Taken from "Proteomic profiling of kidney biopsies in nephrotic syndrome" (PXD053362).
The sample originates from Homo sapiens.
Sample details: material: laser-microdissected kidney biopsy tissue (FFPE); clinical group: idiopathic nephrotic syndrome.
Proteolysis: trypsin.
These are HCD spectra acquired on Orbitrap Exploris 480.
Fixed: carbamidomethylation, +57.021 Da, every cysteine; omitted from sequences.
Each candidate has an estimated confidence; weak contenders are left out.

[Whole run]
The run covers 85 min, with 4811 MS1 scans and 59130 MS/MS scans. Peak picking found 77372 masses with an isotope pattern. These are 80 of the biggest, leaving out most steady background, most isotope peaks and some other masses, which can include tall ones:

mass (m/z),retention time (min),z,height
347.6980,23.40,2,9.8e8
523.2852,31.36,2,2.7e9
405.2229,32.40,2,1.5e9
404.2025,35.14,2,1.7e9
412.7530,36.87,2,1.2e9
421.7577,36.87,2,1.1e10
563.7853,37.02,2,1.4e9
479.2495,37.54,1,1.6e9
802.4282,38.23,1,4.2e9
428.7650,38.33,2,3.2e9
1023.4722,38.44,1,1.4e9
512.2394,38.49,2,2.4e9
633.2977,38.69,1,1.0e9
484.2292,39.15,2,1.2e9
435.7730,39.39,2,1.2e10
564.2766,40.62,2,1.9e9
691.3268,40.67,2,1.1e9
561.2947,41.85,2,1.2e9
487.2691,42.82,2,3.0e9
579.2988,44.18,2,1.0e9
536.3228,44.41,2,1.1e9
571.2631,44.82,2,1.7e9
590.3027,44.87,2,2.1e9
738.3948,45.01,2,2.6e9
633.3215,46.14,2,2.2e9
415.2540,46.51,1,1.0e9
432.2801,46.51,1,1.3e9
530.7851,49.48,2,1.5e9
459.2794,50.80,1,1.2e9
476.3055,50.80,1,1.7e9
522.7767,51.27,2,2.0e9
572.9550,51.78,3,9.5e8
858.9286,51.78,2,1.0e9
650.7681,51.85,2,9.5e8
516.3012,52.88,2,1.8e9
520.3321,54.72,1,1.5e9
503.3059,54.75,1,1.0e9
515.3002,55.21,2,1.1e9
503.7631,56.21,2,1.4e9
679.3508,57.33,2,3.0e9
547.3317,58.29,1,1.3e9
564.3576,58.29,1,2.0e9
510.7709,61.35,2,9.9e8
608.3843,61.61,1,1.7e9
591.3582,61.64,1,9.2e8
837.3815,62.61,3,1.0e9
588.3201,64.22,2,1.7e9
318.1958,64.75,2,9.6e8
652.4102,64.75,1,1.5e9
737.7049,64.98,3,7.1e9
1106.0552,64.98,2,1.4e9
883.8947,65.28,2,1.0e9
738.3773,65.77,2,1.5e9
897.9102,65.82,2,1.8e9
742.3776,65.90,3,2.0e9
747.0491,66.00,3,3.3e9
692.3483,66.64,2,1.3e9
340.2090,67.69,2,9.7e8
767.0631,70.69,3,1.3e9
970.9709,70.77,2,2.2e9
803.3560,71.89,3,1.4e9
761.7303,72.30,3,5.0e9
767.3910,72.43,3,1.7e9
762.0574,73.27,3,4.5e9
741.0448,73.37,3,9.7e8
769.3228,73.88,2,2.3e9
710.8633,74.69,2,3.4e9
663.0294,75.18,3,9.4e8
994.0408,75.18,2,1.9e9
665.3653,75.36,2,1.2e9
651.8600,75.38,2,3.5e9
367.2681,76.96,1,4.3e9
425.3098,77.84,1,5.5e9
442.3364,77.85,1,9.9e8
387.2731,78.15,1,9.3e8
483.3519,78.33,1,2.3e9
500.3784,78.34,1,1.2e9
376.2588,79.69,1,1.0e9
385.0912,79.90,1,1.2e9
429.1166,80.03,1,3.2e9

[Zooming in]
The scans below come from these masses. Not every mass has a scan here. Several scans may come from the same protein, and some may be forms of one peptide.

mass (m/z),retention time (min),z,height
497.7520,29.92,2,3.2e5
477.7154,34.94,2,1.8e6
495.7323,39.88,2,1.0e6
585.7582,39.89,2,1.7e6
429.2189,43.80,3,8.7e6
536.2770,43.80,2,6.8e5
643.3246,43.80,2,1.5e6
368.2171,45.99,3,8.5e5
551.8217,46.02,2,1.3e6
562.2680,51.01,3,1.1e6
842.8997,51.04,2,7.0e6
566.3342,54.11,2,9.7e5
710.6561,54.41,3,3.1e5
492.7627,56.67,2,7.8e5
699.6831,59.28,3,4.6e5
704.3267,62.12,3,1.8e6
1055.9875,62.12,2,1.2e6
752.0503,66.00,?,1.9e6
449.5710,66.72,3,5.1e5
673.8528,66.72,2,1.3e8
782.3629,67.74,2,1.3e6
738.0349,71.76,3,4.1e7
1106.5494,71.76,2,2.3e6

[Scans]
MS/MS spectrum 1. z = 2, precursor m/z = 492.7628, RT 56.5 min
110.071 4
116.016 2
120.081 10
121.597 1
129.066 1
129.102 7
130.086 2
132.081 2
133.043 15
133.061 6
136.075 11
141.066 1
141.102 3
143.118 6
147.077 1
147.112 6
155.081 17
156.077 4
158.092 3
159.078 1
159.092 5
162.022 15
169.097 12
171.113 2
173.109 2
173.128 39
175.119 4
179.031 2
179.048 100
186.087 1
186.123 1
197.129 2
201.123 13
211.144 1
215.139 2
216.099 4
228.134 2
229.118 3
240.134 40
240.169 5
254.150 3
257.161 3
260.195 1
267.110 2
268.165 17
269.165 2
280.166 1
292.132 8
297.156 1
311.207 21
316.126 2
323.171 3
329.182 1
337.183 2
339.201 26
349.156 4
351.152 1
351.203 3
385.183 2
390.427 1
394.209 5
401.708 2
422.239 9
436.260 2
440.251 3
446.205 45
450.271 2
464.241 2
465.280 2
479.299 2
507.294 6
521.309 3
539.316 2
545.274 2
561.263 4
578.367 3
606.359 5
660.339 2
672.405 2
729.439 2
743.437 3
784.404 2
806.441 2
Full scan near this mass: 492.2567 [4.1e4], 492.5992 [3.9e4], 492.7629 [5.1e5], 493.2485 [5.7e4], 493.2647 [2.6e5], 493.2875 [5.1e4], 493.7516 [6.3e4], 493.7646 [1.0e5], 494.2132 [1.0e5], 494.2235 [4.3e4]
Candidates:
* TVPAAVPGIC (confident)
Source protein: Fructose-bisphosphate aldolase B (ALDOB, P05062)
Matched peaks: 133.043 imm(C(cam)) | 141.102 PA-CO internal | 143.118 AV-CO internal | 155.081 PG internal | 169.097 PA internal | 171.113 AV internal | 173.128 a2 | 179.048 y1 | 197.129 VP internal | 201.123 b2 | 240.134 PAA internal | 254.150 VPG internal | 268.165 VPA internal | 280.166 b3-H2O | 292.132 y2 | 339.201 VPAA internal | 349.156 y3 | 351.203 b4-H2O | 422.239 b5-H2O | 440.251 b5 | 446.205 y4 | 521.309 b6-H2O | 539.316 b6 | 545.274 y5 | 784.404 y8

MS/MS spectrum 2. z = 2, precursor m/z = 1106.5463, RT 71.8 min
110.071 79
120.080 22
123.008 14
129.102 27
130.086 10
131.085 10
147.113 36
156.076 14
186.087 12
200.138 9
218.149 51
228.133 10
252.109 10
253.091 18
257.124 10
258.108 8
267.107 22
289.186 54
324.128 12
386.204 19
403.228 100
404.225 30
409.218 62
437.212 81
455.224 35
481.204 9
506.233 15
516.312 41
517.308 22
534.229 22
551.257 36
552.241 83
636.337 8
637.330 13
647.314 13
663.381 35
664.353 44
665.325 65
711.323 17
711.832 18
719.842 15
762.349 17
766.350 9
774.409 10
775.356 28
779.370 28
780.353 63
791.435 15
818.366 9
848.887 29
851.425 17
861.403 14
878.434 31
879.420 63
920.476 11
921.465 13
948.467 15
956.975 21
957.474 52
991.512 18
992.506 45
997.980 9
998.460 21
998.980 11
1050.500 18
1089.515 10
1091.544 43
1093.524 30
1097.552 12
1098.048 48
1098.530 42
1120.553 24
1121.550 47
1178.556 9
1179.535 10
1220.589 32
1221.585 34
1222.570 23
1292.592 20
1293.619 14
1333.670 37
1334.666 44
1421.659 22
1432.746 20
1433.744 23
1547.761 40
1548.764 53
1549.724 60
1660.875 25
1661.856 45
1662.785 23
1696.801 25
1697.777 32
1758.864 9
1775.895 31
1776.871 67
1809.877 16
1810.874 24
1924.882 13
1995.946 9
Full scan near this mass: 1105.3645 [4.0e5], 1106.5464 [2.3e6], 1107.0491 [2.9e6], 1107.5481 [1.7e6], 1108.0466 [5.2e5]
Candidates:
* LGEHN(+0.98)IDVLEGNEQFINAAK (probable)
Source protein: Trypsin (P00761, Sus scrofa), a common contaminant
Matched peaks: 110.071 imm(H) | 120.080 imm(F) | 129.102 y1-H2O | 130.086 y1-NH3 | 147.113 y1 | 186.087 NA internal | 200.138 y2-H2O | 218.149 y2 | 228.133 IN internal | 253.091 HN(+0.98) internal | 257.124 NAA internal | 258.108 EQ internal | 267.107 EH internal | 289.186 y3 | 324.128 GEH internal | 386.204 y4-NH3 | 403.228 y4 | 409.218 a4 | 437.212 b4 | 481.204 HN(+0.98)ID internal | 516.312 y5 | 534.229 b5-H2O | 552.241 b5 | 637.330 a6 | 647.314 b6-H2O | 663.381 y6 | 665.325 b6 | 711.323 b13++ | 762.349 b7-H2O | 766.350 b14-H2O++ | 774.409 y7-NH3 | 775.356 b14++ | 780.353 b7 | 791.435 y7 | 848.887 b15++ | 851.425 a8 | 861.403 b8-H2O | 879.420 b8 | 920.476 y8 | 948.467 y17-NH3++ | 956.975 y17++ | 992.506 b9 | 997.980 b18++ | 1091.544 y10 | 1097.552 precursor-H2O++ | 1098.048 precursor-NH3++ | 1121.550 b10 | 1178.556 b11 | 1220.589 y11 | 1221.585 y11 isotope | 1292.592 b12 | 1333.670 y12 | 1334.666 y12 isotope | 1421.659 b13 | 1432.746 y13 | 1433.744 y13 isotope | 1547.761 y14 | 1548.764 y14 isotope | 1549.724 b14 | 1660.875 y15 | 1696.801 b15 | 1758.864 y16-NH3 | 1775.895 y16 | 1809.877 b16 | 1810.874 b16 isotope

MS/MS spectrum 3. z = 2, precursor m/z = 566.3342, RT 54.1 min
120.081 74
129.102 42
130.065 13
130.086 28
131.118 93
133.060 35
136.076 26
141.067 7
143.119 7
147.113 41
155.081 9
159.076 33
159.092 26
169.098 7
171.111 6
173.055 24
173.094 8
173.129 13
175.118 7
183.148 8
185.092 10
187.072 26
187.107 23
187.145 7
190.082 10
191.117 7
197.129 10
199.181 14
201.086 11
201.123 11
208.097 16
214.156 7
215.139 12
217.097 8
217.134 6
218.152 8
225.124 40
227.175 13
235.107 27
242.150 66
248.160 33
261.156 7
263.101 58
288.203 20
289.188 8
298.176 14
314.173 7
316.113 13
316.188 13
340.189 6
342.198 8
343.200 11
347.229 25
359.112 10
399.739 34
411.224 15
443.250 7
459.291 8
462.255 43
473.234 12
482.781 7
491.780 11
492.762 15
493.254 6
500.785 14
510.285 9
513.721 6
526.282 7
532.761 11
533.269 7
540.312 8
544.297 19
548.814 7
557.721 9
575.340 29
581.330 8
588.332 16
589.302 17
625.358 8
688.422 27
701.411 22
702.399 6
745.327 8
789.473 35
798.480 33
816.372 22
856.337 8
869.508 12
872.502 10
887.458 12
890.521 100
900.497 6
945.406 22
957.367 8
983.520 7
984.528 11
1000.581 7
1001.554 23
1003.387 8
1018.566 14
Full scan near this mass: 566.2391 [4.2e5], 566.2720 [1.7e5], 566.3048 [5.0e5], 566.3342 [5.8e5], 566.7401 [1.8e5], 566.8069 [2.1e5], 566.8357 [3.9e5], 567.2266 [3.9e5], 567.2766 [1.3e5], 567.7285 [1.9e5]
Candidates:
* LQTTLLDVTK (confident)
Source protein: Short-chain dehydrogenase/reductase family 9C member 7 (SDR9C7, Q8NEX9)
Matched peaks: 129.102 y1-H2O | 130.086 y1-NH3 | 147.113 y1 | 214.156 a2 | 225.124 b2-NH3 | 242.150 b2 | 248.160 y2 | 298.176 TTL-H2O internal | 316.188 TTL internal | 343.200 b3 | 347.229 y3 | 443.250 TLLD internal | 462.255 y4 | 500.785 y9-H2O++ | 575.340 y5 | 688.422 y6 | 789.473 y7 | 872.502 y8-H2O | 890.521 y8 | 1001.554 y9-NH3

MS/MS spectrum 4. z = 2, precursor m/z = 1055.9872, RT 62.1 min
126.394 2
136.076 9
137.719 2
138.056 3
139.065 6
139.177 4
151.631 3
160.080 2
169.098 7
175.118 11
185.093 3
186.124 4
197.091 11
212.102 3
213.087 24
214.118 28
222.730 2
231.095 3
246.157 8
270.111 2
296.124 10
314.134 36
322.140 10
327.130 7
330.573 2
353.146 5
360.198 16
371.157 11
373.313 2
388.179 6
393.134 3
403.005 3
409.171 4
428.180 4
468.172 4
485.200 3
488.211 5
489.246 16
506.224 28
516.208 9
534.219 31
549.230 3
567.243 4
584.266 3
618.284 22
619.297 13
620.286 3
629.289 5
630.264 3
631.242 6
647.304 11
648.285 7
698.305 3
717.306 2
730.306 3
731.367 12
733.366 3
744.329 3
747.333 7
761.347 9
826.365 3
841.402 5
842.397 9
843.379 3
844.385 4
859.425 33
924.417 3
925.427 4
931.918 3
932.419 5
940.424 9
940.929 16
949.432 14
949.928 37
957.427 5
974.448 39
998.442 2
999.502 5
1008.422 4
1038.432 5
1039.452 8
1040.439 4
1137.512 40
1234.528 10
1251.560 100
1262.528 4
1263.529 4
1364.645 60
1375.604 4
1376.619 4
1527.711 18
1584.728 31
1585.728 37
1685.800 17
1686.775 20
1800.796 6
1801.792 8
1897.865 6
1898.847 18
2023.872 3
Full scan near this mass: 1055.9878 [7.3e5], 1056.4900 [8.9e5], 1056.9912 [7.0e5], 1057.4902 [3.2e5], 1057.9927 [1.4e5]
Candidates:
* VNPDTGYINYDQLEENAR (confident)
Source protein: Serine hydroxymethyltransferase, cytosolic (SHMT1, P34896)
Matched peaks: 136.076 imm(Y) | 175.118 y1 | 185.093 PD-CO internal | 186.124 a2 | 197.091 b2-NH3 | 212.102 NP internal | 213.087 PD internal | 214.118 b2 | 246.157 y2 | 296.124 PDT-H2O internal | 314.134 PDT internal | 322.140 TGY internal | 327.130 NPD internal | 360.198 y3 | 371.157 PDTG internal | 409.171 b4-NH3 | 428.180 NPDT internal | 489.246 y4 | 506.224 INYD internal | 534.219 PDTGY internal | 567.243 b6-NH3 | 584.266 b6 | 618.284 y5 | 647.304 PDTGYI internal | 730.306 b7-NH3 | 731.367 y6 | 747.333 b7 | 841.402 y7-H2O | 842.397 b8-H2O | 843.379 y14++ | 859.425 y7 | 940.424 y16-H2O++ | 940.929 y16-NH3++ | 949.432 y16++ | 957.427 b9-NH3 | 974.448 b9 | 1137.512 b10 | 1234.528 b11-H2O | 1251.560 y10 | 1364.645 y11 | 1527.711 y12 | 1584.728 y13 | 1585.728 y13 isotope | 1685.800 y14 | 1800.796 y15 | 1801.792 y15 isotope | 1897.865 y16

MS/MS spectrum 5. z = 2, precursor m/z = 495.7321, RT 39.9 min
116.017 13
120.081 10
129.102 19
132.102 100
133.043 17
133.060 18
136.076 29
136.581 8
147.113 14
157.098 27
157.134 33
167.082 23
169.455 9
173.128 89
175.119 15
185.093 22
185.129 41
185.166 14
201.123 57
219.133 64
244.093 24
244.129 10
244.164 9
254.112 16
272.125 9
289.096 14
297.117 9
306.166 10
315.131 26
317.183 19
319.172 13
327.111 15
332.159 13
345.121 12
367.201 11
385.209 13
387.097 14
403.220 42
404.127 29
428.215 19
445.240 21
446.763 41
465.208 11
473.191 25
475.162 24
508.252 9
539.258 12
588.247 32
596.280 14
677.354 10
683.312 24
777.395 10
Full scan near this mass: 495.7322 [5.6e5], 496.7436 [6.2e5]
Candidates:
* IADQCPSSL (confident)
Source protein: Fructose-bisphosphate aldolase B (ALDOB, P05062)
Matched peaks: 132.102 y1 | 133.043 imm(C(cam)) | 157.134 a2 | 185.129 b2 | 201.123 y2-H2O | 219.133 y2 | 254.112 PSS-H2O internal | 272.125 PSS internal | 306.166 y3 | 315.131 ADQ internal | 327.111 CPS-H2O internal | 345.121 CPS internal | 385.209 y4-H2O | 403.220 y4 | 404.127 DQC internal | 428.215 b4 | 475.162 ADQC internal | 588.247 b5

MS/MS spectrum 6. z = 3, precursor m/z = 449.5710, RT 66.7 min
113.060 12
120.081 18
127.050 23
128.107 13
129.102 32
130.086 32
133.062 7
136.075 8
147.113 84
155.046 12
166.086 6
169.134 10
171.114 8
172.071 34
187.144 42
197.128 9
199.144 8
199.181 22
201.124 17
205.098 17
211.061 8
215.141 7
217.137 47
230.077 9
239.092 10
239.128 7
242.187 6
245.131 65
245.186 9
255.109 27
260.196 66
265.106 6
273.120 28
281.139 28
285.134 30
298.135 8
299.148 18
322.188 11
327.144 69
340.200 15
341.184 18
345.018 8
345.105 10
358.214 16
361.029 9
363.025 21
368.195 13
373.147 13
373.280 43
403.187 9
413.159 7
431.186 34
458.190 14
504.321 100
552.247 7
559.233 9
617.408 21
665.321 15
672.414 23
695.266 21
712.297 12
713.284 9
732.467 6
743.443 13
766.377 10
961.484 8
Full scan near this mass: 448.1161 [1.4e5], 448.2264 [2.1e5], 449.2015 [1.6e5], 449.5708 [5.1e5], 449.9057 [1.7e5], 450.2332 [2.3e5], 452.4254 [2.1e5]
Candidates:
* GNTLDNDIMLIK (confident)
Source protein: Trypsin (P00761, Sus scrofa), a common contaminant
Matched peaks: 129.102 y1-H2O | 130.086 y1-NH3 | 147.113 y1 | 155.046 b2-NH3 | 172.071 b2 | 187.144 y3++ | 242.187 y2-H2O | 255.109 b3-H2O | 260.196 y2 | 273.120 b3 | 345.105 DND internal | 358.214 IML internal | 368.195 b4-H2O | 373.280 y3 | 458.190 LDND internal | 504.321 y4 | 617.408 y5 | 712.297 b7-H2O

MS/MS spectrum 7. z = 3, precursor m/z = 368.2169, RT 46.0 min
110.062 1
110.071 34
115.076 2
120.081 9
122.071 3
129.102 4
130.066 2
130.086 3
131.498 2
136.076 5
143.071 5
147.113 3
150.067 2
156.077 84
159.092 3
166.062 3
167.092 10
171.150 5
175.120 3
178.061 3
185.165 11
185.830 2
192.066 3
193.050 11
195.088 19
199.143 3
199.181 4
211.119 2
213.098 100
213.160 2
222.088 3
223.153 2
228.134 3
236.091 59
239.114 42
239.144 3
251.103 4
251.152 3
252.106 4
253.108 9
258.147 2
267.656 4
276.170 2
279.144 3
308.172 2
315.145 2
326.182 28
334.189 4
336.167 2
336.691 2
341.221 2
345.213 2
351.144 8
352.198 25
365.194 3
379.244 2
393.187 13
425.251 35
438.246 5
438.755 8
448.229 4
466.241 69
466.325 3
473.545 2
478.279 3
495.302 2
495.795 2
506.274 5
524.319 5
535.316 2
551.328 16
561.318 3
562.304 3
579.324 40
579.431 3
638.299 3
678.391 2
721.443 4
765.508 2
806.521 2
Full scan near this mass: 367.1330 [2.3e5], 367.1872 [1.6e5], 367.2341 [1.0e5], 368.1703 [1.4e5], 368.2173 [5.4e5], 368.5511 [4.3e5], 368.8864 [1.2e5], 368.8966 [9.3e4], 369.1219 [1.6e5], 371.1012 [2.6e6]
Candidates:
* THINIVVIGH (confident)
Source protein: Elongation factor 1-alpha 1 (EEF1A1, P68104) (or a close relative)
Matched peaks: 110.071 imm(H) | 156.077 y1 | 171.150 VV-CO internal | 185.165 IV-CO internal | 195.088 y2-H2O | 199.143 VV internal | 211.119 a2 | 213.098 y2 | 213.160 IV internal | 228.134 IN internal | 239.114 b2 | 251.152 y7+++ | 308.172 y3-H2O | 326.182 y3 | 334.189 b3-H2O | 341.221 INI internal | 352.198 b3 | 365.194 HIN internal | 425.251 y4 | 438.246 a4 | 448.229 b4-H2O | 466.241 b4 | 478.279 HINI internal | 524.319 y5 | 551.328 a5 | 561.318 b5-H2O | 562.304 b5-NH3 | 579.324 b5 | 678.391 b6

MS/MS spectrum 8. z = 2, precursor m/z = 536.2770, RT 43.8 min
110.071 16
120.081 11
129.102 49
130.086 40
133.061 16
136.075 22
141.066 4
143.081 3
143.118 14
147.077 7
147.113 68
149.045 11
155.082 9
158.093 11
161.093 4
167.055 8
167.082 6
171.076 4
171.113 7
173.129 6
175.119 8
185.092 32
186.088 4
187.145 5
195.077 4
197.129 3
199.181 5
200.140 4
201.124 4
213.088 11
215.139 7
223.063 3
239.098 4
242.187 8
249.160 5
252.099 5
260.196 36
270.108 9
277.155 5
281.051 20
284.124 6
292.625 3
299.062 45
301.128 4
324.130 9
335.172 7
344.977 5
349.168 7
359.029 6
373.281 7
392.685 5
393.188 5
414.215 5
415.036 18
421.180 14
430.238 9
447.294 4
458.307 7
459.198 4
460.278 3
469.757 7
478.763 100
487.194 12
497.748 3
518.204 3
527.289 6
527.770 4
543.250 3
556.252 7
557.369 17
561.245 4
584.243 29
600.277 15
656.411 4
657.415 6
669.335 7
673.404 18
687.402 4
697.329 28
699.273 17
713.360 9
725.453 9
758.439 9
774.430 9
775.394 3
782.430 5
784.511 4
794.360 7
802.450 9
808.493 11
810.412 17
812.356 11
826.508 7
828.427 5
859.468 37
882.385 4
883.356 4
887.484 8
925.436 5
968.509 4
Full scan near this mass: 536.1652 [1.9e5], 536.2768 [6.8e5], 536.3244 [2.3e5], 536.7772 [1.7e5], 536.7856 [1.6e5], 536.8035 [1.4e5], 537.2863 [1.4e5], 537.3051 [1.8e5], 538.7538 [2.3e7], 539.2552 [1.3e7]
Candidates:
* DPGEHYILK (confident)
Source protein: Arginase-1 (ARG1, P05089)
Matched peaks: 110.071 imm(H) | 129.102 y1-H2O | 130.086 y1-NH3 | 136.075 imm(Y) | 147.113 y1 | 155.082 PG internal | 185.092 a2 | 195.077 b2-H2O | 213.088 b2 | 242.187 y2-H2O | 249.160 YI-CO internal | 252.099 b3-H2O | 260.196 y2 | 270.108 b3 | 277.155 YI internal | 284.124 PGE internal | 301.128 HY internal | 324.130 GEH internal | 373.281 y3 | 414.215 HYI internal | 421.180 PGEH internal | 430.238 y7++ | 469.757 y8-H2O++ | 478.763 y8++ | 487.194 GEHY internal | 518.204 b5-H2O | 584.243 PGEHY internal | 673.404 y5 | 697.329 PGEHYI internal | 699.273 b6 | 802.450 y6 | 812.356 b7 | 859.468 y7 | 925.436 b8

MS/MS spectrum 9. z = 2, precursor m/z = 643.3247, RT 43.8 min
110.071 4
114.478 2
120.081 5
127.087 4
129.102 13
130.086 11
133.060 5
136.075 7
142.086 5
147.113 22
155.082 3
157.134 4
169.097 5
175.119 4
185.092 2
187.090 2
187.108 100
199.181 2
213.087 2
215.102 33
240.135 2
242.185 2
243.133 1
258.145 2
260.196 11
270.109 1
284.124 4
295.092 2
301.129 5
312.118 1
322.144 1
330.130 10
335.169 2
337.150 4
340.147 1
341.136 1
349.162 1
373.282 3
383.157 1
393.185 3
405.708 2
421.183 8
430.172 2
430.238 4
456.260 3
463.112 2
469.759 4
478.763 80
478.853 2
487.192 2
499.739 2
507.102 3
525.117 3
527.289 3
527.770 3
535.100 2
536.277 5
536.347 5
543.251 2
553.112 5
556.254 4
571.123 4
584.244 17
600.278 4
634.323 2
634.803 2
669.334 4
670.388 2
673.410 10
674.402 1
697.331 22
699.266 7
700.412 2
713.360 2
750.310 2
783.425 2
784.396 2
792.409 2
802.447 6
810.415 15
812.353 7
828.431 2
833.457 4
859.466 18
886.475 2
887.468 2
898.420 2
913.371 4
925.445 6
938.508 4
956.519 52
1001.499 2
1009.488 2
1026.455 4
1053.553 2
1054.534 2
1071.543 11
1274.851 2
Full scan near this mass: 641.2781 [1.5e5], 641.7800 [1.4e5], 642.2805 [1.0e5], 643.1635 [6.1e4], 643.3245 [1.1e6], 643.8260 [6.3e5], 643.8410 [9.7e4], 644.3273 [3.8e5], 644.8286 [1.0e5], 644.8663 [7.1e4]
Against scan 8, the neutral mass is about 214.10 Da heavier. The two peak together, so the shorter may have broken off the longer in the ion source. The peaks in common include scan 8's y1, y2, y3, y5, y6, y7, y7++ and y8++. Moved by the same mass: scan 8's b6 to 913.371 (b8 here), b7 to 1026.455 (b9 here).
Candidates:
* DVDPGEHYILK (confident)
Source protein: Arginase-1 (ARG1, P05089)
Matched peaks: 110.071 imm(H) | 127.087 PG-CO internal | 129.102 y1-H2O | 130.086 y1-NH3 | 136.075 imm(Y) | 147.113 y1 | 155.082 PG internal | 185.092 DP-CO internal | 187.108 a2 | 213.087 DP internal | 215.102 b2 | 242.185 y2-H2O | 260.196 y2 | 270.109 DPG internal | 284.124 PGE internal | 301.129 HY internal | 312.118 b3-H2O | 330.130 b3 | 373.282 y3 | 421.183 PGEH internal | 430.172 EHY internal | 430.238 y7++ | 469.759 y8-H2O++ | 478.763 y8++ | 487.192 GEHY internal | 527.770 y9-NH3++ | 536.277 y9++ | 536.347 y4 | 584.244 PGEHY internal | 634.323 precursor-H2O++ | 634.803 precursor-NH3++ | 673.410 y5 | 697.331 PGEHYI internal | 750.310 b7 | 802.447 y6 | 859.466 y7 | 913.371 b8 | 938.508 y8-H2O | 956.519 y8 | 1026.455 b9 | 1054.534 y9-NH3 | 1071.543 y9

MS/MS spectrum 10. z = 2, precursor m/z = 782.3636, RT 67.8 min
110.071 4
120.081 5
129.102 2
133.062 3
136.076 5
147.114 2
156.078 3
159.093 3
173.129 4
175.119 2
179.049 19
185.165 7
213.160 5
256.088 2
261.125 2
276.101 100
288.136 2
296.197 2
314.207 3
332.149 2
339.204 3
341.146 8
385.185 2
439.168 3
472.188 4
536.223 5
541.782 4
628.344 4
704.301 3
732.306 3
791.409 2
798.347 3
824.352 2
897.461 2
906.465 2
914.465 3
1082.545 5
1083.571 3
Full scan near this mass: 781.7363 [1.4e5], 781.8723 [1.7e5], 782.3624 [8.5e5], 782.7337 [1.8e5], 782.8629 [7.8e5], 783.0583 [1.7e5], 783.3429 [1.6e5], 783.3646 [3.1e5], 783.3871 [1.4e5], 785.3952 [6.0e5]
Candidates:
* IVTVGSPAGDMPYPC (confident)
Source protein: 11-beta-hydroxysteroid dehydrogenase type 2 (HSD11B2, P80365)
Matched peaks: 136.076 imm(Y) | 179.049 y1 | 185.165 a2 | 213.160 b2 | 261.125 PY internal | 276.101 y2 | 296.197 b3-H2O | 314.207 b3 | 341.146 PAGD internal | 439.168 y3 | 472.188 PAGDM internal | 897.461 b10

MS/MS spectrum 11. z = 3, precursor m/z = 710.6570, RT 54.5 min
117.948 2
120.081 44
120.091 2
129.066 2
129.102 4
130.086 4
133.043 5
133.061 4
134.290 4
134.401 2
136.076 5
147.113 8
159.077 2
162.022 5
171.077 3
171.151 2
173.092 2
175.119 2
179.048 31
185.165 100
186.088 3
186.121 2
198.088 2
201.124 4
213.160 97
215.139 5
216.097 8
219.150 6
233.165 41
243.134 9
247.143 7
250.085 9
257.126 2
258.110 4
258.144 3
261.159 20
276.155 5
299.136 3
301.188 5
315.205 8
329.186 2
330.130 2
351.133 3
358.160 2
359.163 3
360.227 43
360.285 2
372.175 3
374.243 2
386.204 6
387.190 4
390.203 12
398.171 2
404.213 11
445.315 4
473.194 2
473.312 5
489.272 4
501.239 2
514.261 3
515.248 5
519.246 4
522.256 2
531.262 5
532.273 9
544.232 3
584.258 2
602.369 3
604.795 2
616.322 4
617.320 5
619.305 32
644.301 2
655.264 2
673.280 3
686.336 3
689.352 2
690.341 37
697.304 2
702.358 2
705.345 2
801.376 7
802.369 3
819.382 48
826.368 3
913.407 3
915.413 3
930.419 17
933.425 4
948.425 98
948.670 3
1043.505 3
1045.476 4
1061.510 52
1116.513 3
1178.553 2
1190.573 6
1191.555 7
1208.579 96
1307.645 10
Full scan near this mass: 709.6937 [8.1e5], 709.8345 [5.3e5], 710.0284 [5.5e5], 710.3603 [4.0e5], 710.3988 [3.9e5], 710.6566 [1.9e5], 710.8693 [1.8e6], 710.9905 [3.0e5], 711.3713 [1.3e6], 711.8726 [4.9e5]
Candidates:
* GQYVHTGSSGAASTQSLFTAC (likely)
Source protein: Fructose-bisphosphate aldolase B (ALDOB, P05062), if the peptide is right
Matched peaks: 120.081 imm(F) | 133.043 imm(C(cam)) | 136.076 imm(Y) | 179.048 y1 | 186.088 b2 | 250.085 y2 | 351.133 y3 | 372.175 b7++ | 686.336 b6 | 826.368 y7 | 1045.476 b11 | 1116.513 b12

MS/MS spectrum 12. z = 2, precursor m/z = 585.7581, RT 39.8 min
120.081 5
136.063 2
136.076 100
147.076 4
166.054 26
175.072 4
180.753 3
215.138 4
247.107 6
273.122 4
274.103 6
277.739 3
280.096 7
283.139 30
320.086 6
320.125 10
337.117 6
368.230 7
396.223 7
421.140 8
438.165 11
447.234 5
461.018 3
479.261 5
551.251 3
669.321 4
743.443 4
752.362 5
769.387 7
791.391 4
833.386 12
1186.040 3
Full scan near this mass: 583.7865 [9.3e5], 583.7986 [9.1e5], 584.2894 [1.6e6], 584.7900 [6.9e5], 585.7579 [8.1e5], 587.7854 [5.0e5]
Candidates:
* SSYPGQITGNM(+15.99) (confident)
Source protein: Trypsin (P00761, Sus scrofa), a common contaminant
Matched peaks: 136.076 imm(Y) | 147.076 a2 | 166.054 y1 | 175.072 b2 | 215.138 IT internal | 273.122 y3-CH4SO | 280.096 y2 | 283.139 PGQ internal | 320.125 b3-H2O | 337.117 y3 | 396.223 PGQI internal | 421.140 y4-NH3 | 438.165 y4 | 551.251 y5 | 769.387 y8-CH4SO | 833.386 y8

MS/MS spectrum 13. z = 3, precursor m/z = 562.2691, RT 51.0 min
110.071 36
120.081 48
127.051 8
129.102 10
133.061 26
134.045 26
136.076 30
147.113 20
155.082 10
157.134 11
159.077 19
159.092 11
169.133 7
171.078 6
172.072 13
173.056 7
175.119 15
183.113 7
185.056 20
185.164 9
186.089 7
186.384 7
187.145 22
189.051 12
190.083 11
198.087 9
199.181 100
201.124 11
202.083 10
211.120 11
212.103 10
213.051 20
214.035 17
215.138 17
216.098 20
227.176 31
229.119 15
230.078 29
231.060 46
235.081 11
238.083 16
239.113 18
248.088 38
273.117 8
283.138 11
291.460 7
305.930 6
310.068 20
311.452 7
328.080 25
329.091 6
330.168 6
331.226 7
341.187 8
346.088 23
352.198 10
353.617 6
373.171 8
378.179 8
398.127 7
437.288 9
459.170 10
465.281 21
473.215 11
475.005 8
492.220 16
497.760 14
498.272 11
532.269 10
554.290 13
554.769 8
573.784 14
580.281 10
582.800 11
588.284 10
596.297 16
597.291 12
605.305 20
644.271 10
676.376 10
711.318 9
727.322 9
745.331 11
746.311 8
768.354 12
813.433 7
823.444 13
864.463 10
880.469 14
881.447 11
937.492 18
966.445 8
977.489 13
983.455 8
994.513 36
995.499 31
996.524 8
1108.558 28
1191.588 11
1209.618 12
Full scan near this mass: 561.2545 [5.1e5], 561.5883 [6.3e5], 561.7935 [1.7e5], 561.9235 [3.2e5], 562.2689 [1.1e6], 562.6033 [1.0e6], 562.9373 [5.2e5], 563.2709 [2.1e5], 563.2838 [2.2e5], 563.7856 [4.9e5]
Candidates:
* IITHPNFNGNTLDND (confident)
Source protein: Trypsin (P00761, Sus scrofa), a common contaminant
Matched peaks: 110.071 imm(H) | 120.081 imm(F) | 134.045 y1 | 199.181 a2 | 227.176 b2 | 230.078 y2-H2O | 231.060 y2-NH3 | 248.088 y2 | 330.168 TLD internal | 346.088 y3-NH3 | 352.198 ITH internal | 437.288 a4 | 459.170 y4-NH3 | 465.281 b4 | 473.215 PNFN internal | 497.760 b9++ | 596.297 b11-H2O++ | 605.305 b11++ | 676.376 b6 | 823.444 b7 | 937.492 b8 | 977.489 b9-NH3 | 994.513 b9 | 1108.558 b10 | 1191.588 b11-H2O

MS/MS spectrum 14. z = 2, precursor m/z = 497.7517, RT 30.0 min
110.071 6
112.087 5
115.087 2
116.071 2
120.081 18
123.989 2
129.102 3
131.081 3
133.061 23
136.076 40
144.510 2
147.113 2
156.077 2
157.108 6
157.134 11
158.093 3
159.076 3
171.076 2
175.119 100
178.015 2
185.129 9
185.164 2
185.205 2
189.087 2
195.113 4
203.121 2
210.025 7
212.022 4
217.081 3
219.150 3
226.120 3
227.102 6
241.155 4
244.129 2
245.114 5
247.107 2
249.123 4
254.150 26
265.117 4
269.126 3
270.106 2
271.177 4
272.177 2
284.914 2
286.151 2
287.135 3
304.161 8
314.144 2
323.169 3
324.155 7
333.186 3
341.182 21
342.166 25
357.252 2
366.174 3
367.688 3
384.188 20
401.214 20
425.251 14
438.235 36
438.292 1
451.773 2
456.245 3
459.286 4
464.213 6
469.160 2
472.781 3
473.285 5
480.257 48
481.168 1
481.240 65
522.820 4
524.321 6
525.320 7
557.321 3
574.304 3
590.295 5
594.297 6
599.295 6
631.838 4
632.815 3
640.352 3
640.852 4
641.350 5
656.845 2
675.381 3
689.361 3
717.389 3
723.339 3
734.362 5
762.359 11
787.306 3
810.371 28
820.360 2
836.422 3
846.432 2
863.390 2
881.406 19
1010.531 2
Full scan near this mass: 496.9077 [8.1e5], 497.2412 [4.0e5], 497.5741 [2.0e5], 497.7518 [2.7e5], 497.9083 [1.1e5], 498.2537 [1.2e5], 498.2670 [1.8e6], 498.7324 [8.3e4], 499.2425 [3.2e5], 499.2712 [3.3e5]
Candidates:
* IASENFASR (confident)
Source protein: Serine hydroxymethyltransferase, cytosolic (SHMT1, P34896)
Matched peaks: 112.087 imm(R-NH3) | 120.081 imm(F) | 157.108 y1-H2O | 157.134 a2 | 158.093 y1-NH3 | 175.119 y1 | 185.129 b2 | 254.150 b3-H2O | 333.186 y3 | 480.257 y4 | 594.297 y5 | 723.339 y6 | 810.371 y7 | 863.390 y8-H2O | 881.406 y8

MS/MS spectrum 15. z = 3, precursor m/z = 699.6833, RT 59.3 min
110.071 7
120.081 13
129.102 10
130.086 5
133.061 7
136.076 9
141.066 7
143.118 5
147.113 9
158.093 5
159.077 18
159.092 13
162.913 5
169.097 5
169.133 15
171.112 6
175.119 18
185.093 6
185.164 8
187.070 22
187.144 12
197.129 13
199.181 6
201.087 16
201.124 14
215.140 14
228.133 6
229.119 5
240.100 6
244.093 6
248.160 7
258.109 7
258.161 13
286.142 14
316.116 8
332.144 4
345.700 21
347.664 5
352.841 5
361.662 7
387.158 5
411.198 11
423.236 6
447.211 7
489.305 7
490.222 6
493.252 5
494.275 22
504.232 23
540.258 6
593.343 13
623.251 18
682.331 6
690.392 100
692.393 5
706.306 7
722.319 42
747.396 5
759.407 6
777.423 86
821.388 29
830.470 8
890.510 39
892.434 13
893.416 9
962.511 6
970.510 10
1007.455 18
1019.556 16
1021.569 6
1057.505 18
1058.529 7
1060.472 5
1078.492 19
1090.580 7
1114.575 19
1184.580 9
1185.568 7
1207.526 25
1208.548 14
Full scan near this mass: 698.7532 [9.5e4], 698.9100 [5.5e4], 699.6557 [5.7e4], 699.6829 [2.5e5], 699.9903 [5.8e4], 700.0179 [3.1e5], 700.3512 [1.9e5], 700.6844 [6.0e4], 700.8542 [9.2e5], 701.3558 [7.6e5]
Candidates:
* NAGHNEVVADAELSPVATFR (confident)
Source protein: 11-beta-hydroxysteroid dehydrogenase type 2 (HSD11B2, P80365)
Matched peaks: 110.071 imm(H) | 120.081 imm(F) | 143.118 VA-CO internal | 158.093 a2 | 159.077 AD-CO internal | 169.133 PV-CO internal | 171.112 VA internal | 175.119 y1 | 185.093 SP internal | 187.070 AD internal | 197.129 PV internal | 201.087 AE internal | 201.124 LS internal | 229.119 EV internal | 244.093 NE internal | 258.109 ADA internal | 286.142 VAD internal | 316.116 DAE internal | 345.700 y6++ | 361.662 b7++ | 411.198 b8++ | 423.236 y3 | 494.275 y4 | 504.232 b10++ | 593.343 y5 | 623.251 b6 | 690.392 y6 | 722.319 b7 | 759.407 y7-H2O | 777.423 y7 | 821.388 b8 | 890.510 y8 | 892.434 b9 | 1007.455 b10 | 1019.556 y9 | 1060.472 b11-H2O | 1078.492 b11 | 1090.580 y10 | 1207.526 b12

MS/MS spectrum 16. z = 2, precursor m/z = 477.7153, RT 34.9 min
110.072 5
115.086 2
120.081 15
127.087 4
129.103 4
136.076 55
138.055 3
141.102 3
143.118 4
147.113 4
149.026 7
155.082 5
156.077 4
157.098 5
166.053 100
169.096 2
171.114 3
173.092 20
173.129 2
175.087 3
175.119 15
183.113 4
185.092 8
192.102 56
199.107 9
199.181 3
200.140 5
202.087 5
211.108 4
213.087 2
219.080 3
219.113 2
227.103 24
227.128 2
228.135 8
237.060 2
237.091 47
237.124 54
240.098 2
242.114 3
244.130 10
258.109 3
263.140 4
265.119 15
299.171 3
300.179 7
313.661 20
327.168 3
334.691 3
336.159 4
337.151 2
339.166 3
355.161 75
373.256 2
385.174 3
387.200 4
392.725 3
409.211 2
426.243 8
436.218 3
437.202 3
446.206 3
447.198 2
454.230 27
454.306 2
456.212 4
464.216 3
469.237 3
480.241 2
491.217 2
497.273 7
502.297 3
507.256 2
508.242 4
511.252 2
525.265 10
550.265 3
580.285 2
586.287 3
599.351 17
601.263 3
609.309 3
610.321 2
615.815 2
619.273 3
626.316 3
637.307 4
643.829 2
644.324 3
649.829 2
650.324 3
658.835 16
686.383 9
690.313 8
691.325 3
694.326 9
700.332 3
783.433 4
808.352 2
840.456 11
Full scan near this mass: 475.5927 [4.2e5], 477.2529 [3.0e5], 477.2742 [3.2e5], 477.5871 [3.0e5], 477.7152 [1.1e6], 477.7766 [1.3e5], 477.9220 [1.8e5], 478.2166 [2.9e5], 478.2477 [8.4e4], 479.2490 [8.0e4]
Candidates:
* YTPEQVAM(+15.99) (confident)
Source protein: Fructose-bisphosphate aldolase B (ALDOB, P05062)
Matched peaks: 136.076 imm(Y) | 166.053 y1 | 173.092 y2-CH4SO | 219.080 y2-H2O | 237.091 y2 | 237.124 a2 | 265.119 b2 | 299.171 QVA internal | 336.159 y3 | 337.151 PEQ-H2O internal | 355.161 PEQ internal | 446.206 y4-H2O | 454.230 PEQV internal | 456.212 TPEQ internal | 464.216 y4 | 491.217 b4 | 525.265 PEQVA internal | 601.263 b5-H2O | 619.273 b5 | 626.316 y6-CH4SO | 690.313 y6 | 700.332 b6-H2O

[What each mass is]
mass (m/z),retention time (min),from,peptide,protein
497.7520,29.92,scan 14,IASENFASR,SHMT1
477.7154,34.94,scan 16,YTPEQVAM(+15.99),ALDOB
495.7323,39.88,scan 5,IADQCPSSL,ALDOB
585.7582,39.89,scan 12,SSYPGQITGNM(+15.99),"Trypsin (P00761) of Sus scrofa, a contaminant"
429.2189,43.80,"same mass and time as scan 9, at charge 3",DVDPGEHYILK,ARG1
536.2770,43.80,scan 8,DPGEHYILK,ARG1
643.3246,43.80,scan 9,DVDPGEHYILK,ARG1
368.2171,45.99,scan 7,THINIVVIGH,EEF1A1 (or a close relative)
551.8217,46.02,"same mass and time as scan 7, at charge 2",THINIVVIGH,EEF1A1 (or a close relative)
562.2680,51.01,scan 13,IITHPNFNGNTLDND,"Trypsin (P00761) of Sus scrofa, a contaminant"
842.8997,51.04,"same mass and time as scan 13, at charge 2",IITHPNFNGNTLDND,"Trypsin (P00761) of Sus scrofa, a contaminant"
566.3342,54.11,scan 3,LQTTLLDVTK,SDR9C7
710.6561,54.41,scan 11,GQYVHTGSSGAASTQSLFTAC (uncertain),"ALDOB, if the peptide is right"
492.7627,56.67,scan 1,TVPAAVPGIC,ALDOB
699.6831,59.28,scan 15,NAGHNEVVADAELSPVATFR,HSD11B2
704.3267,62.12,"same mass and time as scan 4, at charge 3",VNPDTGYINYDQLEENAR,SHMT1
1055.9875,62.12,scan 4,VNPDTGYINYDQLEENAR,SHMT1
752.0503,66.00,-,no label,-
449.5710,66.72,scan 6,GNTLDNDIMLIK,"Trypsin (P00761) of Sus scrofa, a contaminant"
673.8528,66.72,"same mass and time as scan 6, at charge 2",GNTLDNDIMLIK,"Trypsin (P00761) of Sus scrofa, a contaminant"
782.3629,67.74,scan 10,IVTVGSPAGDMPYPC,HSD11B2
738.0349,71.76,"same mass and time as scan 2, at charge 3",LGEHN(+0.98)IDVLEGNEQFINAAK,"Trypsin (P00761) of Sus scrofa, a contaminant"
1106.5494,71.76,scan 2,LGEHN(+0.98)IDVLEGNEQFINAAK,"Trypsin (P00761) of Sus scrofa, a contaminant"

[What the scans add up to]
- Scans 1, 5 and 16: 3 peptides of Fructose-bisphosphate aldolase B (ALDOB, P05062). These scans cover residues 154-162, 244-251 and 260-269 of its 364 residues. Scan 11 may belong here too.
- Scans 2, 6, 12 and 13: 4 peptides of Trypsin (P00761, Sus scrofa), a common contaminant. These scans cover residues 58-97 and 158-168 of its 231 residues.
- Scans 4 and 14: 2 peptides of Serine hydroxymethyltransferase, cytosolic (SHMT1, P34896). These scans cover residues 51-59 and 174-191 of its 483 residues.
- Scans 8 and 9: 2 peptides of Arginase-1 (ARG1, P05089). These scans cover residues 181-191 of its 322 residues.
- Scans 10 and 15: 2 peptides of 11-beta-hydroxysteroid dehydrogenase type 2 (HSD11B2, P80365). These scans cover residues 167-186 and 214-228 of its 405 residues.